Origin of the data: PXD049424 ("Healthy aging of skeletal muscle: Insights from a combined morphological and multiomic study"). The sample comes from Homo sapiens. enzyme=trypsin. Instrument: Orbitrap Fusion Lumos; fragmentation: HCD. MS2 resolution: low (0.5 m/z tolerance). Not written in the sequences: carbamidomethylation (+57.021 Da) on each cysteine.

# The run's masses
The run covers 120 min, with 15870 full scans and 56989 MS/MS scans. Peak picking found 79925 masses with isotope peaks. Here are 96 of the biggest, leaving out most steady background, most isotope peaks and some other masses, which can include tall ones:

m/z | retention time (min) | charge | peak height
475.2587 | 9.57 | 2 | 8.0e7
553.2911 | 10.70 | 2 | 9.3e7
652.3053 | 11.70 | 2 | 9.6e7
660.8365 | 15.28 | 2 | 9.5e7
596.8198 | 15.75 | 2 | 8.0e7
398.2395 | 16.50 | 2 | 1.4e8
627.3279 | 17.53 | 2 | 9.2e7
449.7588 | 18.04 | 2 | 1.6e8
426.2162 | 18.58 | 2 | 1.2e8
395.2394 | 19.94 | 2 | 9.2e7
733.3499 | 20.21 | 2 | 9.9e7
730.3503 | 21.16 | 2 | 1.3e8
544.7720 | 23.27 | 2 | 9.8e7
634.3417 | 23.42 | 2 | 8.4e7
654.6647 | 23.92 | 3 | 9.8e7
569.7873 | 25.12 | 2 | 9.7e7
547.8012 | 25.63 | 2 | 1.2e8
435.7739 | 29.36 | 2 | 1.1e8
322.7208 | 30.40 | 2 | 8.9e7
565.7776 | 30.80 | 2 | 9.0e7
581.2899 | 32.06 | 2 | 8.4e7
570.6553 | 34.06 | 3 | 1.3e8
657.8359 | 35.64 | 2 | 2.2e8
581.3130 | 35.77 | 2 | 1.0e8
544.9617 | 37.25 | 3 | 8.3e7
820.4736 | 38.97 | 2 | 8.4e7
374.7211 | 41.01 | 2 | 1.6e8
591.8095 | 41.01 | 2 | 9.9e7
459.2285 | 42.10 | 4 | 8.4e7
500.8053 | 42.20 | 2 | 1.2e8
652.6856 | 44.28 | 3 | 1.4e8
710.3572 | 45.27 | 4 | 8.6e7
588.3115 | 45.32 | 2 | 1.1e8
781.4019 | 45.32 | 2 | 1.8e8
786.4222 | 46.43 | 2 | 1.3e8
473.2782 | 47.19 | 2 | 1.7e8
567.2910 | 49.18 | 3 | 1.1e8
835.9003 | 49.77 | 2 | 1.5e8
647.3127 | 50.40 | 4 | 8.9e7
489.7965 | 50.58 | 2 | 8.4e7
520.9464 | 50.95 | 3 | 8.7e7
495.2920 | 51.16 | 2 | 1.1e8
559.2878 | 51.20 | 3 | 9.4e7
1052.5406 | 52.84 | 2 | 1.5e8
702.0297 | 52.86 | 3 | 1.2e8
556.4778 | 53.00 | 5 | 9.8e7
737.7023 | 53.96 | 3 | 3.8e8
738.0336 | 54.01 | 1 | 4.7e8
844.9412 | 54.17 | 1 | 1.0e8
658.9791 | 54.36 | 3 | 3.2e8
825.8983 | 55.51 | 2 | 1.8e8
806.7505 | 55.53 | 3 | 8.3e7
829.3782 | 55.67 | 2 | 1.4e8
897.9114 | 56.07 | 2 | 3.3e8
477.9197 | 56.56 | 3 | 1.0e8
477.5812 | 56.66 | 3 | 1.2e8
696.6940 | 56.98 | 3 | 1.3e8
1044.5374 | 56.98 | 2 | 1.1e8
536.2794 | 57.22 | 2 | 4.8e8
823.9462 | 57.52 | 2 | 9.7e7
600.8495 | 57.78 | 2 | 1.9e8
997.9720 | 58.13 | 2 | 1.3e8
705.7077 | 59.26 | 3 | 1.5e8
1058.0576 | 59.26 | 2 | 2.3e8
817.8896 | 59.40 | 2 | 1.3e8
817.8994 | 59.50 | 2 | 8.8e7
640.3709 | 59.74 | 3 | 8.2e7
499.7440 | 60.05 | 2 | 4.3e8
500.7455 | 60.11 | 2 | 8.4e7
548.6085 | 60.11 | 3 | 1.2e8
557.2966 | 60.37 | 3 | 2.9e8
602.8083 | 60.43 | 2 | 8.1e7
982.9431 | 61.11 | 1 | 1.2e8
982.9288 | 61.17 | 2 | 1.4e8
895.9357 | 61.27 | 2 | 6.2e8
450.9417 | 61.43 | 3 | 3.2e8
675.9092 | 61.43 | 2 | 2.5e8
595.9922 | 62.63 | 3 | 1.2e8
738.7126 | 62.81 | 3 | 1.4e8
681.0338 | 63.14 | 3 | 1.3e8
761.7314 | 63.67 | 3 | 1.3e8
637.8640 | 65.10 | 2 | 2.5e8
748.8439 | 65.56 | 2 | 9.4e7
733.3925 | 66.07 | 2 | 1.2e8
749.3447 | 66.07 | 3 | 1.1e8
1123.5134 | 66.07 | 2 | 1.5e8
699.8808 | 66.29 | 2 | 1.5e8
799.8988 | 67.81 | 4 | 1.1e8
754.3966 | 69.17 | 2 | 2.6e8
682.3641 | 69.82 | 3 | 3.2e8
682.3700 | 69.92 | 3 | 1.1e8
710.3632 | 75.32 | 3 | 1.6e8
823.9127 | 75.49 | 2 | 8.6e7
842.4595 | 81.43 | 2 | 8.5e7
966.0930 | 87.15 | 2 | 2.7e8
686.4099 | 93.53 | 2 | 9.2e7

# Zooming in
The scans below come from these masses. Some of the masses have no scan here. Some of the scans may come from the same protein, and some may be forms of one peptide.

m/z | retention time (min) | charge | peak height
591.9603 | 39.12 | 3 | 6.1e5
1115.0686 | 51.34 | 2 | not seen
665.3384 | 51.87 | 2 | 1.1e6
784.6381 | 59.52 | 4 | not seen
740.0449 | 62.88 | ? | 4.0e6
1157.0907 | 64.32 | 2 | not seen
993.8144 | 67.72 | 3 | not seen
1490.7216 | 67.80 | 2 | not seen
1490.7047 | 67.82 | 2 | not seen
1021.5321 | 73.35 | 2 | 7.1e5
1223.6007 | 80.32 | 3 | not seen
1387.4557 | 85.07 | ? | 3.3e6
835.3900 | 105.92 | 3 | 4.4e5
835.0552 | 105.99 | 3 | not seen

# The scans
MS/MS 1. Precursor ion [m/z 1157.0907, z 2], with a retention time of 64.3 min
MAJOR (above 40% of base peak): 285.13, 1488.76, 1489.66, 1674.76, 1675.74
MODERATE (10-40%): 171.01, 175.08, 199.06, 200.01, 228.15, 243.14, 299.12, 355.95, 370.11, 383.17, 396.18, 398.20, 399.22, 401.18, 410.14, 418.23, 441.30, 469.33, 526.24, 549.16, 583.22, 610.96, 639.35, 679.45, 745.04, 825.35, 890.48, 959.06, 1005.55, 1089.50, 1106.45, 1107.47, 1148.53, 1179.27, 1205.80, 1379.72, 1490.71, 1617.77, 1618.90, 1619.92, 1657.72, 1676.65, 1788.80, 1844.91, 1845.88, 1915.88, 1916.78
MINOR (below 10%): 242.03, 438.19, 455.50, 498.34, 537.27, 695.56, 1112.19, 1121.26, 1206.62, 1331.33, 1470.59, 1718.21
Peak labels: 1488.76 y13+, 1489.66 y13+ isotope, 1674.76 y15+, 1675.74 y15+ isotope, 285.13 b3+, 745.04 y13++, 825.35 b9+, 171.01 b2+, 398.20 b4+, 526.24 b6+, 639.35 b7+, 1915.88 y18+, 1916.78 y18+ isotope, 175.08 y1+, 441.30 a5+, 1657.72 y15-NH3+, 679.45 b8-NH3+, 549.16 y4+, 890.48 y7+, 1844.91 y17+, 418.23 y3+, 1618.90 y14+ isotope, 469.33 b5+, 1617.77 y14+, 1106.45 y9+, 1089.50 y9-NH3+, 401.18 y3-NH3+, 1005.55 y8+, 498.34 a6+
Plausible peptides:
* AVNIAGIGEPGEVTDVIEMKDR (99%)
From: Titin (TTN, Q8WZ42)

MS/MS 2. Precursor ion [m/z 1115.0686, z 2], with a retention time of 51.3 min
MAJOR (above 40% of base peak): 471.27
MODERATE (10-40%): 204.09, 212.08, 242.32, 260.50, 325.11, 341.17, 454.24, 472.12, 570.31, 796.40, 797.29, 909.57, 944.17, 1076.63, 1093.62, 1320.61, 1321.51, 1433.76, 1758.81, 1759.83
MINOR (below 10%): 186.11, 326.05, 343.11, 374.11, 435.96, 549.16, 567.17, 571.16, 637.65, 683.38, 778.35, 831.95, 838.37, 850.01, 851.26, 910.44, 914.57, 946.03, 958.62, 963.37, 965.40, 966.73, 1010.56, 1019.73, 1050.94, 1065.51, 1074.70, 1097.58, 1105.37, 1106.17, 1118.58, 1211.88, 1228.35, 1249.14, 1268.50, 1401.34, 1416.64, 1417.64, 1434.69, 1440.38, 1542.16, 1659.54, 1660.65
Peak labels: 471.27 y4+, 796.40 b7+, 1320.61 y11+, 1758.81 b15+, 909.57 b8+, 1433.76 y12+, 472.12 y4+ isotope, 325.11 b3-H2O+, 454.24 y4-NH3+, 944.17 y16++, 1321.51 y11+ isotope, 1759.83 b15+ isotope, 570.31 y5+, 1093.62 b10-H2O+, 797.29 b7+ isotope, 910.44 b8+ isotope, 683.38 b6+, 1010.56 b9+, 1065.51 y18++, 1434.69 y12+ isotope, 343.11 b3+, 1416.64 y12-NH3+, 1118.58 y9+, 374.11 y3+, 778.35 b7-H2O+, 186.11 a2+, 958.62 y8+, 1417.64 y12-NH3+ isotope
Plausible peptides:
* VNEPDKLITTCECVVPNLK (99%)
From: Titin (TTN, Q8WZ42)

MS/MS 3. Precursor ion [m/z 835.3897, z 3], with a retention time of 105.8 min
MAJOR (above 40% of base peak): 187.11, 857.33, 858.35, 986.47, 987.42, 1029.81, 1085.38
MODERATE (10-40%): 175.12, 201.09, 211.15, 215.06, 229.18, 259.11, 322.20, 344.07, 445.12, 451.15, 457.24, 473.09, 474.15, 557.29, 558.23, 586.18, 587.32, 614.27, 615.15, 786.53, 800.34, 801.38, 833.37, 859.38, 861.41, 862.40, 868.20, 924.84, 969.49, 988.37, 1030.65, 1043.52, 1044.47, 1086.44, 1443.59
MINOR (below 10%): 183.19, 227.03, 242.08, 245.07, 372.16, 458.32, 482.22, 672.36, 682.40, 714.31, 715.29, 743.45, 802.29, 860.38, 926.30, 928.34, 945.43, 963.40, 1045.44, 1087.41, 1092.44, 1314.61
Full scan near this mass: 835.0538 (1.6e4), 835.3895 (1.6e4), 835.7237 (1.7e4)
Peak labels: 986.47 y8+, 857.33 y7+, 187.11 a2+, 1085.38 y9+, 344.07 b3+, 1086.44 y9+ isotope, 473.09 b4+, 800.34 y6+, 614.27 y4+, 586.18 b5+, 861.41 b7+, 1043.52 b9-H2O+, 175.12 y1+, 322.20 y2+, 215.06 b2+, 451.15 y3+, 445.12 a4+, 474.15 b4+ isotope, 833.37 a7+, 558.23 a5+, 743.45 y5+, 372.16 y5++, 945.43 b17++ or b8-NH3+, 714.31 b6+
Plausible peptides:
* DVEELQFTVEDLVEGGEYEFR with an M+1 precursor (85%)
From: Titin (TTN, Q8WZ42)

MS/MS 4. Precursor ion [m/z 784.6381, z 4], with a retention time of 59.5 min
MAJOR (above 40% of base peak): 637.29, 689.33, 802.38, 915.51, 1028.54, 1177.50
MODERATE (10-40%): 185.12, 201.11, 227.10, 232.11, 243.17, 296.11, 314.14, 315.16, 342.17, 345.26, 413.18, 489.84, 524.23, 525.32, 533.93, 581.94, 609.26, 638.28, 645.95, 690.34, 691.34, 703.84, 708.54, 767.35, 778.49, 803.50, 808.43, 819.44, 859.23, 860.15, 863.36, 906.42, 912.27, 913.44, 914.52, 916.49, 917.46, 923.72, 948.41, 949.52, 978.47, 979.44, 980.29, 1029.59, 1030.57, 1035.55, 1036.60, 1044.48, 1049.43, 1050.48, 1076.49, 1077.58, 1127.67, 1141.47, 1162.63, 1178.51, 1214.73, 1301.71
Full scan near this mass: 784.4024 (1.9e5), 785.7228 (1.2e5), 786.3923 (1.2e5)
Peak labels: 689.33 y5+, 637.29 b6+, 915.51 y7+, 1028.54 y8+, 802.38 y6+, 1177.50 b11+, 978.47 b9+, 923.72 y16++, 690.34 y5+ isotope, 638.28 b6+ isotope, 1178.51 b11+ isotope, 524.23 b5+, 489.84 b9++, 859.23 y15++, 1049.43 b10+, 980.29 y17++, 1029.59 y8+ isotope, 916.49 y7+ isotope, 808.43 y14++, 863.36 b8+, 803.50 y6+ isotope, 1214.73 y10+, 979.44 b9+ isotope, 345.26 y5++, 645.95 b12++, 609.26 a6+, 1127.67 y9+, 1050.48 b10+ isotope, 1301.71 y11+, 708.54 y12++, 232.11 y3++
Plausible peptides:
* DGVHDIPEDAQLETAENSSVIIIPECKR (99%)
From: Titin (TTN, Q8WZ42)

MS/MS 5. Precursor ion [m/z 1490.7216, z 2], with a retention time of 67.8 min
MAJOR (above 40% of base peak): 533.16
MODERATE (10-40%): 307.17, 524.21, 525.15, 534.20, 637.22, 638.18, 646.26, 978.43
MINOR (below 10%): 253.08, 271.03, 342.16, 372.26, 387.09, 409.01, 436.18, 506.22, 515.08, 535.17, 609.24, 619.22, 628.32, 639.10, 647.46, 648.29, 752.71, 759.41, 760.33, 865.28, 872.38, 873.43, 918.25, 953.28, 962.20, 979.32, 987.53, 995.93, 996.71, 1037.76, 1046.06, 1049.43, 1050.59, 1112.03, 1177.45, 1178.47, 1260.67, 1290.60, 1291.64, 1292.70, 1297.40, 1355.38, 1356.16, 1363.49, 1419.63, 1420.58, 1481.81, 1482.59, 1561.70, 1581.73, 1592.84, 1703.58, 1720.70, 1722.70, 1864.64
Relative to scan 4, the neutral mass is about 155.09 Da lighter. Shared peaks include scan 4's b5+, b6+, b9+, b10+ and b11+.
Peak labels: 533.16 y4+, 637.22 b6+, 534.20 y4+ isotope, 524.21 b5+, 646.26 y5+, 307.17 y2+, 978.43 b9+, 647.46 y5+ isotope, 609.24 a6+, 759.41 y6+, 872.38 y7+, 1419.63 b13+, 1290.60 b12+, 506.22 b5-H2O+, 1420.58 b13+ isotope, 1291.64 b12+ isotope, 1049.43 b10+, 1177.45 b11+, 1355.38 y24++, 1561.70 y14+, 436.18 y3+, 1260.67 y11+, 619.22 b6-H2O+, 979.32 b9+ isotope, 628.32 y5-H2O+, 1481.81 prec-H2O++, 760.33 y6+ isotope, 1720.70 b16+
Plausible peptides:
* DGVHDIPEDAQLETAEN(deam)SSVIIIPECK (60%)
* DGVHDIPEDAQLETAENSSVIIIPECK with an M+1 precursor (25%)
The extra dalton could be deamidation or an isotope peak.
From: Titin (TTN, Q8WZ42)

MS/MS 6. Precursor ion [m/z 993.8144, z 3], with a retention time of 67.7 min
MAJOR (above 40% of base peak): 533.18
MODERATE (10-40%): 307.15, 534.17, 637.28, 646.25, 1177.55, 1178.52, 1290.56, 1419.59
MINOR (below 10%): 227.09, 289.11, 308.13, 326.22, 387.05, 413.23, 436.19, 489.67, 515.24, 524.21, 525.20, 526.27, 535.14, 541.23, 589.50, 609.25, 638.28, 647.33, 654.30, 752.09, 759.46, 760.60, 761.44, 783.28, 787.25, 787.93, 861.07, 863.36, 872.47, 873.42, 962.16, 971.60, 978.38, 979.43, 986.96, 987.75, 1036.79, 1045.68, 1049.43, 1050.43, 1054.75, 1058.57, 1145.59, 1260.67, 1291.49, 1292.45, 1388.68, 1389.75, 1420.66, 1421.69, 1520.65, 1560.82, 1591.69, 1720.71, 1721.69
Compared with scan 4, this peptide measures about 156.10 Da lighter. Recurring here: scan 4's b5+, b6+, b8+, b9+, b9++, b10+ and b11+. Moved by the same mass: that scan's y5+ to 533.18 (y4+ here), y6+ to 646.25 (y5+ here), y7+ to 759.46 (y6+ here), y8+ to 872.47 (y7+ here), y9+ to 971.60 (y8+ here).
Peak labels: 533.18 y4+, 637.28 b6+, 307.15 y2+, 534.17 y4+ isotope, 646.25 y5+, 1177.55 b11+, 1290.56 b12+, 1419.59 b13+, 1178.52 b11+ isotope, 978.38 b9+, 638.28 b6+ isotope, 759.46 y6+, 524.21 b5+, 1049.43 b10+, 872.47 y7+, 647.33 y5+ isotope, 1420.66 b13+ isotope, 515.24 y4-H2O+, 873.42 y7+ isotope, 1291.49 b12+ isotope, 609.25 a6+, 861.07 b16++, 436.19 y3+, 1388.68 y12+, 863.36 b8+, 1520.65 b14+, 1720.71 b16+, 971.60 y8+, 1050.43 b10+ isotope, 979.43 b9+ isotope, 760.60 y6+ isotope, 289.11 y2-H2O+, 1058.57 y9+, 1145.59 y10+, 489.67 b9++, 1721.69 b16+ isotope, 1591.69 b15+, 1560.82 y14+, 1389.75 y12+ isotope
Plausible peptides:
* DGVHDIPEDAQLETAENSSVIIIPECK (99%)
From: Titin (TTN, Q8WZ42)

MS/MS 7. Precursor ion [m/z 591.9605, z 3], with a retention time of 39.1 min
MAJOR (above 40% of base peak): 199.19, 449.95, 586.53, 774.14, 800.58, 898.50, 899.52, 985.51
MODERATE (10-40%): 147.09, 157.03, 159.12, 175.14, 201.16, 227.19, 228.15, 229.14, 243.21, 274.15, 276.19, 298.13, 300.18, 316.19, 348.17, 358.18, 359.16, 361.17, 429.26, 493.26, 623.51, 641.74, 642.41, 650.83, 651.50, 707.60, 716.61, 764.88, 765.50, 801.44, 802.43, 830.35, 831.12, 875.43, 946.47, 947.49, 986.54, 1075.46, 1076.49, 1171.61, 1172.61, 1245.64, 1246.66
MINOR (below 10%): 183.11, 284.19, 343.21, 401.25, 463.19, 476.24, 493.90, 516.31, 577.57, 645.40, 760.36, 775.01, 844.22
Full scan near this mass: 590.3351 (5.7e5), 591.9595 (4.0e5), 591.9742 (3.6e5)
Peak labels: 898.50 y9+, 449.95 y9++, 985.51 y10+, 800.58 y15++, 899.52 y9+ isotope, 586.53 y11++, 147.09 y1+, 175.14 b2+, 707.60 y13++, 228.15 b3-H2O+, 986.54 y10+ isotope, 650.83 y12++, 1171.61 y11+, 764.88 y14++, 157.03 b2-H2O+, 493.26 y10++, 361.17 b4+, 159.12 Imm-W, 274.15 y3-NH3+, 348.17 y4+, 1172.61 y11+ isotope, 300.18 y9+++, 343.21 b4-H2O+, 401.25 y8++, 844.22 y16++, 463.19 y5+
Plausible peptides:
* SSADLEWSPPLKDGGSK (99%)
From: Titin (TTN, Q8WZ42)

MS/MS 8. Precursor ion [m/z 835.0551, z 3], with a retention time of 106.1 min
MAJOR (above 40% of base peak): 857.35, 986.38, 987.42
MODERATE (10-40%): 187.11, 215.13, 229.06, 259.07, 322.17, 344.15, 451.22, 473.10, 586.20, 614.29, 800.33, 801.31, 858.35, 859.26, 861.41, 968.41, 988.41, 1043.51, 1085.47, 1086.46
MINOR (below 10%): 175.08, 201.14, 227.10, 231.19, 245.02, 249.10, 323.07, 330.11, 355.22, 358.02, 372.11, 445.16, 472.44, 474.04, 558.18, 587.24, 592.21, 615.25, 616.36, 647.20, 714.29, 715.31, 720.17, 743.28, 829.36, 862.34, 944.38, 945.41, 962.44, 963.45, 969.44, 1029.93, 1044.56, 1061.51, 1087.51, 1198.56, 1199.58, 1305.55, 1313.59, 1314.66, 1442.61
Peak labels: 986.38 y8+, 857.35 y7+, 987.42 y8+ isotope, 858.35 y7+ isotope, 1085.47 y9+, 187.11 a2+, 473.10 b4+, 800.33 y6+, 322.17 y2+, 1086.46 y9+ isotope, 344.15 b3+, 614.29 y4+, 215.13 b2+, 861.41 b7+, 586.20 b5+, 1043.51 b9-H2O+, 801.31 y6+ isotope, 968.41 y8-H2O+, 451.22 y3+, 962.44 b8+, 714.29 b6+, 1305.55 b11+, 743.28 y5+, 615.25 y4+ isotope, 1313.59 y11+, 1442.61 y12+, 474.04 b4+ isotope, 862.34 b7+ isotope, 963.45 b8+ isotope, 587.24 b5+ isotope, 944.38 b8-H2O+, 1314.66 y11+ isotope, 1061.51 b9+, 445.16 a4+, 1198.56 y10+, 715.31 b6+ isotope, 372.11 y5++, 175.08 y1+, 1199.58 y10+ isotope
Plausible peptides:
* DVEELQFTVEDLVEGGEYEFR (99%)
From: Titin (TTN, Q8WZ42)

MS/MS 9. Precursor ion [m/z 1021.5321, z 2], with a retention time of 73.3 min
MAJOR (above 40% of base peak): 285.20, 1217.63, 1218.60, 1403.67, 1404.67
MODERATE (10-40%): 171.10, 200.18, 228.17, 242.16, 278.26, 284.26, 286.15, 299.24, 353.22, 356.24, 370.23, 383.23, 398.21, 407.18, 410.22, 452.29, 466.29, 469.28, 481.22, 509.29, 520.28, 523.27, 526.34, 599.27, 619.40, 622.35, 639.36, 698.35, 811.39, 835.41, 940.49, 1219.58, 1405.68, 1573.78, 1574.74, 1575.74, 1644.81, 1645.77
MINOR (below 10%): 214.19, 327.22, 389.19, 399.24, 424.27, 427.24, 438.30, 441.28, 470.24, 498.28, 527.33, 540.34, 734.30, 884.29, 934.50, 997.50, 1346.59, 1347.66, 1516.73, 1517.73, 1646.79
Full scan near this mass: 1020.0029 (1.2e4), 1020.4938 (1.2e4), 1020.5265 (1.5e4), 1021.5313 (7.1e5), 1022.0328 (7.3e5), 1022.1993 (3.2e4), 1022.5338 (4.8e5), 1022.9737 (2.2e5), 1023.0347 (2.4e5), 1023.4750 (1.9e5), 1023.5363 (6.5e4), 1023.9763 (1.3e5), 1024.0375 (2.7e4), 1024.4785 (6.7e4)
Compared with scan 1, the neutral mass is about 271.12 Da lighter. Shared peaks include that scan's b2+, b3+, b4+, b5+, b6+ and b7+. Shifted by that mass: scan 1's y4+ to 278.26 (y2+ here), y7+ to 619.40 (y5+ here), y8+ to 734.30 (y6+ here), y9+ to 835.41 (y7+ here), y13+ to 1217.63 (y11+ here).
Peak labels: 1217.63 y11+, 285.20 b3+, 1218.60 y11+ isotope, 1403.67 y13+, 1404.67 y13+ isotope, 370.23 a4+, 1574.74 y15+ isotope, 398.21 b4+, 1573.78 y15+, 526.34 b6+, 1645.77 y16+ isotope, 1644.81 y16+, 619.40 y5+, 509.29 b6-NH3+, 520.28 y4+, 171.10 b2+, 835.41 y7+, 469.28 b5+, 639.36 b7+, 278.26 y2+, 407.18 y3+, 452.29 b5-NH3+, 622.35 b7-NH3+, 389.19 y3-H2O+, 734.30 y6+, 498.28 a6+, 934.50 y8+, 1346.59 y12+, 399.24 b4+ isotope, 441.28 a5+, 1517.73 y14+ isotope, 1347.66 y12+ isotope, 1516.73 y14+, 527.33 b6+ isotope
Plausible peptides:
* AVNIAGIGEPGEVTDVIEMK (99%)
From: Titin (TTN, Q8WZ42)

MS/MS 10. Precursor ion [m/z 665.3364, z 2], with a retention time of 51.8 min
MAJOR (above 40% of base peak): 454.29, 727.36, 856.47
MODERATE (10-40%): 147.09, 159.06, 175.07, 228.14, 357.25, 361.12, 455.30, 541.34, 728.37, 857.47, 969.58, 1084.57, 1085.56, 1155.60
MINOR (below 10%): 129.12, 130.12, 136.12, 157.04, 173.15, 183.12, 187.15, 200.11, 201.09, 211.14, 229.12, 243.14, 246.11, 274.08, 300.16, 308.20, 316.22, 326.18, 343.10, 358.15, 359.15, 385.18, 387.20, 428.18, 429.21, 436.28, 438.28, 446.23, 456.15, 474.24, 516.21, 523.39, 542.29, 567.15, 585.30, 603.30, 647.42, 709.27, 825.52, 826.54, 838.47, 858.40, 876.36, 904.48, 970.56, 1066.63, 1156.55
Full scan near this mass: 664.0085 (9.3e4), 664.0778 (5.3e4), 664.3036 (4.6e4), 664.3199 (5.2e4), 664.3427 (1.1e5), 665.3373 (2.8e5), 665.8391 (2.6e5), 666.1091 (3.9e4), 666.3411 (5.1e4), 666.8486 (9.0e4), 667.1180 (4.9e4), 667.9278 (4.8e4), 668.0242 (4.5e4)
Relative to scan 7, this peptide measures about 444.20 Da lighter. Recurring here: scan 7's b2+ and b4+. Shifted by that mass: scan 7's y9+ to 454.29 (y4+ here), y10+ to 541.34 (y5+ here), y11+ to 727.36 (y6+ here).
Peak labels: 454.29 y4+, 727.36 y6+, 856.47 y7+, 541.34 y5+, 1084.57 y9+, 361.12 b4+, 175.07 b2+, 228.14 b3-H2O+, 969.58 y8+, 147.09 y1+ or a2+, 857.47 y7+ isotope, 1155.60 y10+, 455.30 y4+ isotope, 357.25 y3+, 1085.56 y9+ isotope, 159.06 Imm-W, 728.37 y6+ isotope, 157.04 b2-H2O+, 542.29 y5+ isotope, 474.24 b5+, 970.56 y8+ isotope, 343.10 b4-H2O+, 243.14 y2-NH3+, 1156.55 y10+ isotope, 129.12 y1-H2O+, 446.23 a5+, 876.36 b8+, 603.30 b6+, 436.28 y4-H2O+, 246.11 b3+, 838.47 y7-H2O+, 358.15 y3+ isotope, 585.30 b6-H2O+, 523.39 y5-H2O+, 1066.63 y9-H2O+
Plausible peptides:
* SSADLEWSPPLK (99%)
From: Titin (TTN, Q8WZ42)

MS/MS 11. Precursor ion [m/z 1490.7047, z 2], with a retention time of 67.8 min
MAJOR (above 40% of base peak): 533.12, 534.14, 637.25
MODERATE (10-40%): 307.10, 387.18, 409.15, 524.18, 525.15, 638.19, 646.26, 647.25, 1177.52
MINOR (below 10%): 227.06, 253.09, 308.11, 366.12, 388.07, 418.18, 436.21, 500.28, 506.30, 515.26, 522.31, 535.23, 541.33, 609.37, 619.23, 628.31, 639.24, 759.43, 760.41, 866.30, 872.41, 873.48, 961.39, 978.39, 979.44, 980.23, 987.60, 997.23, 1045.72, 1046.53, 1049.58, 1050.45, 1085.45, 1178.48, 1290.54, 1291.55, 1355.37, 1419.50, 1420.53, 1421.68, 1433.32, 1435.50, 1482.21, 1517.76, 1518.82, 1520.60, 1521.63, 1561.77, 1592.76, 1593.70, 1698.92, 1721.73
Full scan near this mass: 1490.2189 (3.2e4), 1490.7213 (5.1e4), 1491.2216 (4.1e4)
Relative to scan 6, the neutral mass is about 0.97 Da heavier. Recurring here: scan 6's b6+, b9+, y2+, y3+, y4+, y5+, y6+ and y7+.
Peak labels: 533.12 y4+, 637.25 b6+, 534.14 y4+ isotope, 524.18 b5+, 646.26 y5+, 307.10 y2+, 638.19 b6+ isotope, 525.15 b5+ isotope, 409.15 b4+, 647.25 y5+ isotope, 978.39 b9+, 609.37 a6+, 872.41 y7+, 1420.53 b13+, 1178.48 b11+, 759.43 y6+, 873.48 y7+ isotope, 1291.55 b12+, 1421.68 b13+ isotope, 1593.70 b15+ isotope, 506.30 b5-H2O+, 1433.32 y26++, 1592.76 b15+, 1521.63 b14+, 436.21 y3+, 979.44 b9+ isotope, 515.26 y4-H2O+, 961.39 b9-NH3+, 619.23 b6-H2O+, 628.31 y5-H2O+, 1721.73 b16+, 418.18 y3-H2O+
Plausible peptides:
* DGVHDIPEDAQ(deam)LETAENSSVIIIPECK (55%)
* DGVHDIPEDAQLETAEN(deam)SSVIIIPECK (10%)
The doubt is over which residue is modified.
From: Titin (TTN, Q8WZ42), if the peptide is right

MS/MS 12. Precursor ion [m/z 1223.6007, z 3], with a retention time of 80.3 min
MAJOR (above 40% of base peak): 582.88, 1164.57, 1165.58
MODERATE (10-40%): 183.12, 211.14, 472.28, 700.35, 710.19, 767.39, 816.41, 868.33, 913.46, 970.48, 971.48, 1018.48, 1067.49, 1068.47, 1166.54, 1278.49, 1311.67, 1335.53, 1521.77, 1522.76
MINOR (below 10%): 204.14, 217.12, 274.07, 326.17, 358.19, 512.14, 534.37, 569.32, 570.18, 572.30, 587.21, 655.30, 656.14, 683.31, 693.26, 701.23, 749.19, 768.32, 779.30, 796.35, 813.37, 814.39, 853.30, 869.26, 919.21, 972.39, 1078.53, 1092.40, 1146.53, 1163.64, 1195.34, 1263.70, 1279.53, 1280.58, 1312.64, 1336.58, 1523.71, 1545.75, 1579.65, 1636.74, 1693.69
Peak labels: 1164.57 y11+, 582.88 y11++, 1165.58 y11+ isotope, 1521.77 y14+, 1067.49 y10+, 1311.67 y12+, 970.48 y9+, 913.46 y8+, 1522.76 y14+ isotope, 472.28 y4+, 816.41 y7+, 971.48 y9+ isotope, 1068.47 y10+ isotope, 700.35 b8+, 813.37 b9+, 683.31 b8-NH3+, 1693.69 y16+, 1312.64 y12+ isotope, 534.37 y10++, 1280.58 b14+, 796.35 b9-NH3+, 572.30 b6+, 274.07 b3+, 1579.65 b17+, 1195.34 y23++, 358.19 y3-NH3+, 1263.70 b14-NH3+, 701.23 b8+ isotope, 814.39 b9+ isotope, 1636.74 y15+
Plausible peptides:
* AMAINAAGIGPPSEPSDPEVAGDPIFPPGPPSCPEVK (90%)
From: Titin (TTN, Q8WZ42)

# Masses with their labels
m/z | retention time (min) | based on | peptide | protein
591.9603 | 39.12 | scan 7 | SSADLEWSPPLKDGGSK | TTN
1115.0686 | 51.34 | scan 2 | VNEPDKLITTCECVVPNLK | TTN
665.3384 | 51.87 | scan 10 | SSADLEWSPPLK | TTN
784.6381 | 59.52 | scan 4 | DGVHDIPEDAQLETAENSSVIIIPECKR | TTN
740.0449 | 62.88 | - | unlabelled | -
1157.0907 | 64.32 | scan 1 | AVNIAGIGEPGEVTDVIEMKDR | TTN
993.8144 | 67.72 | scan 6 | DGVHDIPEDAQLETAENSSVIIIPECK | TTN
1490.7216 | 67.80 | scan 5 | DGVHDIPEDAQLETAEN(deam)SSVIIIPECK (uncertain) | TTN
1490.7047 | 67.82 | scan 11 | DGVHDIPEDAQ(deam)LETAENSSVIIIPECK (uncertain) | TTN, if the peptide is right
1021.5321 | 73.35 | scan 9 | AVNIAGIGEPGEVTDVIEMK | TTN
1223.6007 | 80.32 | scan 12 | AMAINAAGIGPPSEPSDPEVAGDPIFPPGPPSCPEVK | TTN
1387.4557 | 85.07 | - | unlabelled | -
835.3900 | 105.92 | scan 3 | DVEELQFTVEDLVEGGEYEFR with an M+1 precursor | TTN
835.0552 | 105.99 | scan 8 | DVEELQFTVEDLVEGGEYEFR | TTN

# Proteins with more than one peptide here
- Scans 1, 2, 3, 4, 5, 6, 7, 8, 9, 10 and 12: 9 peptides of Titin (TTN, Q8WZ42). These scans cover residues 16605-16641, 16681-16699, 16783-16810, 16997-17017, 17362-17378 and 17424-17445 of its 34350 residues. Scan 11 may belong here too.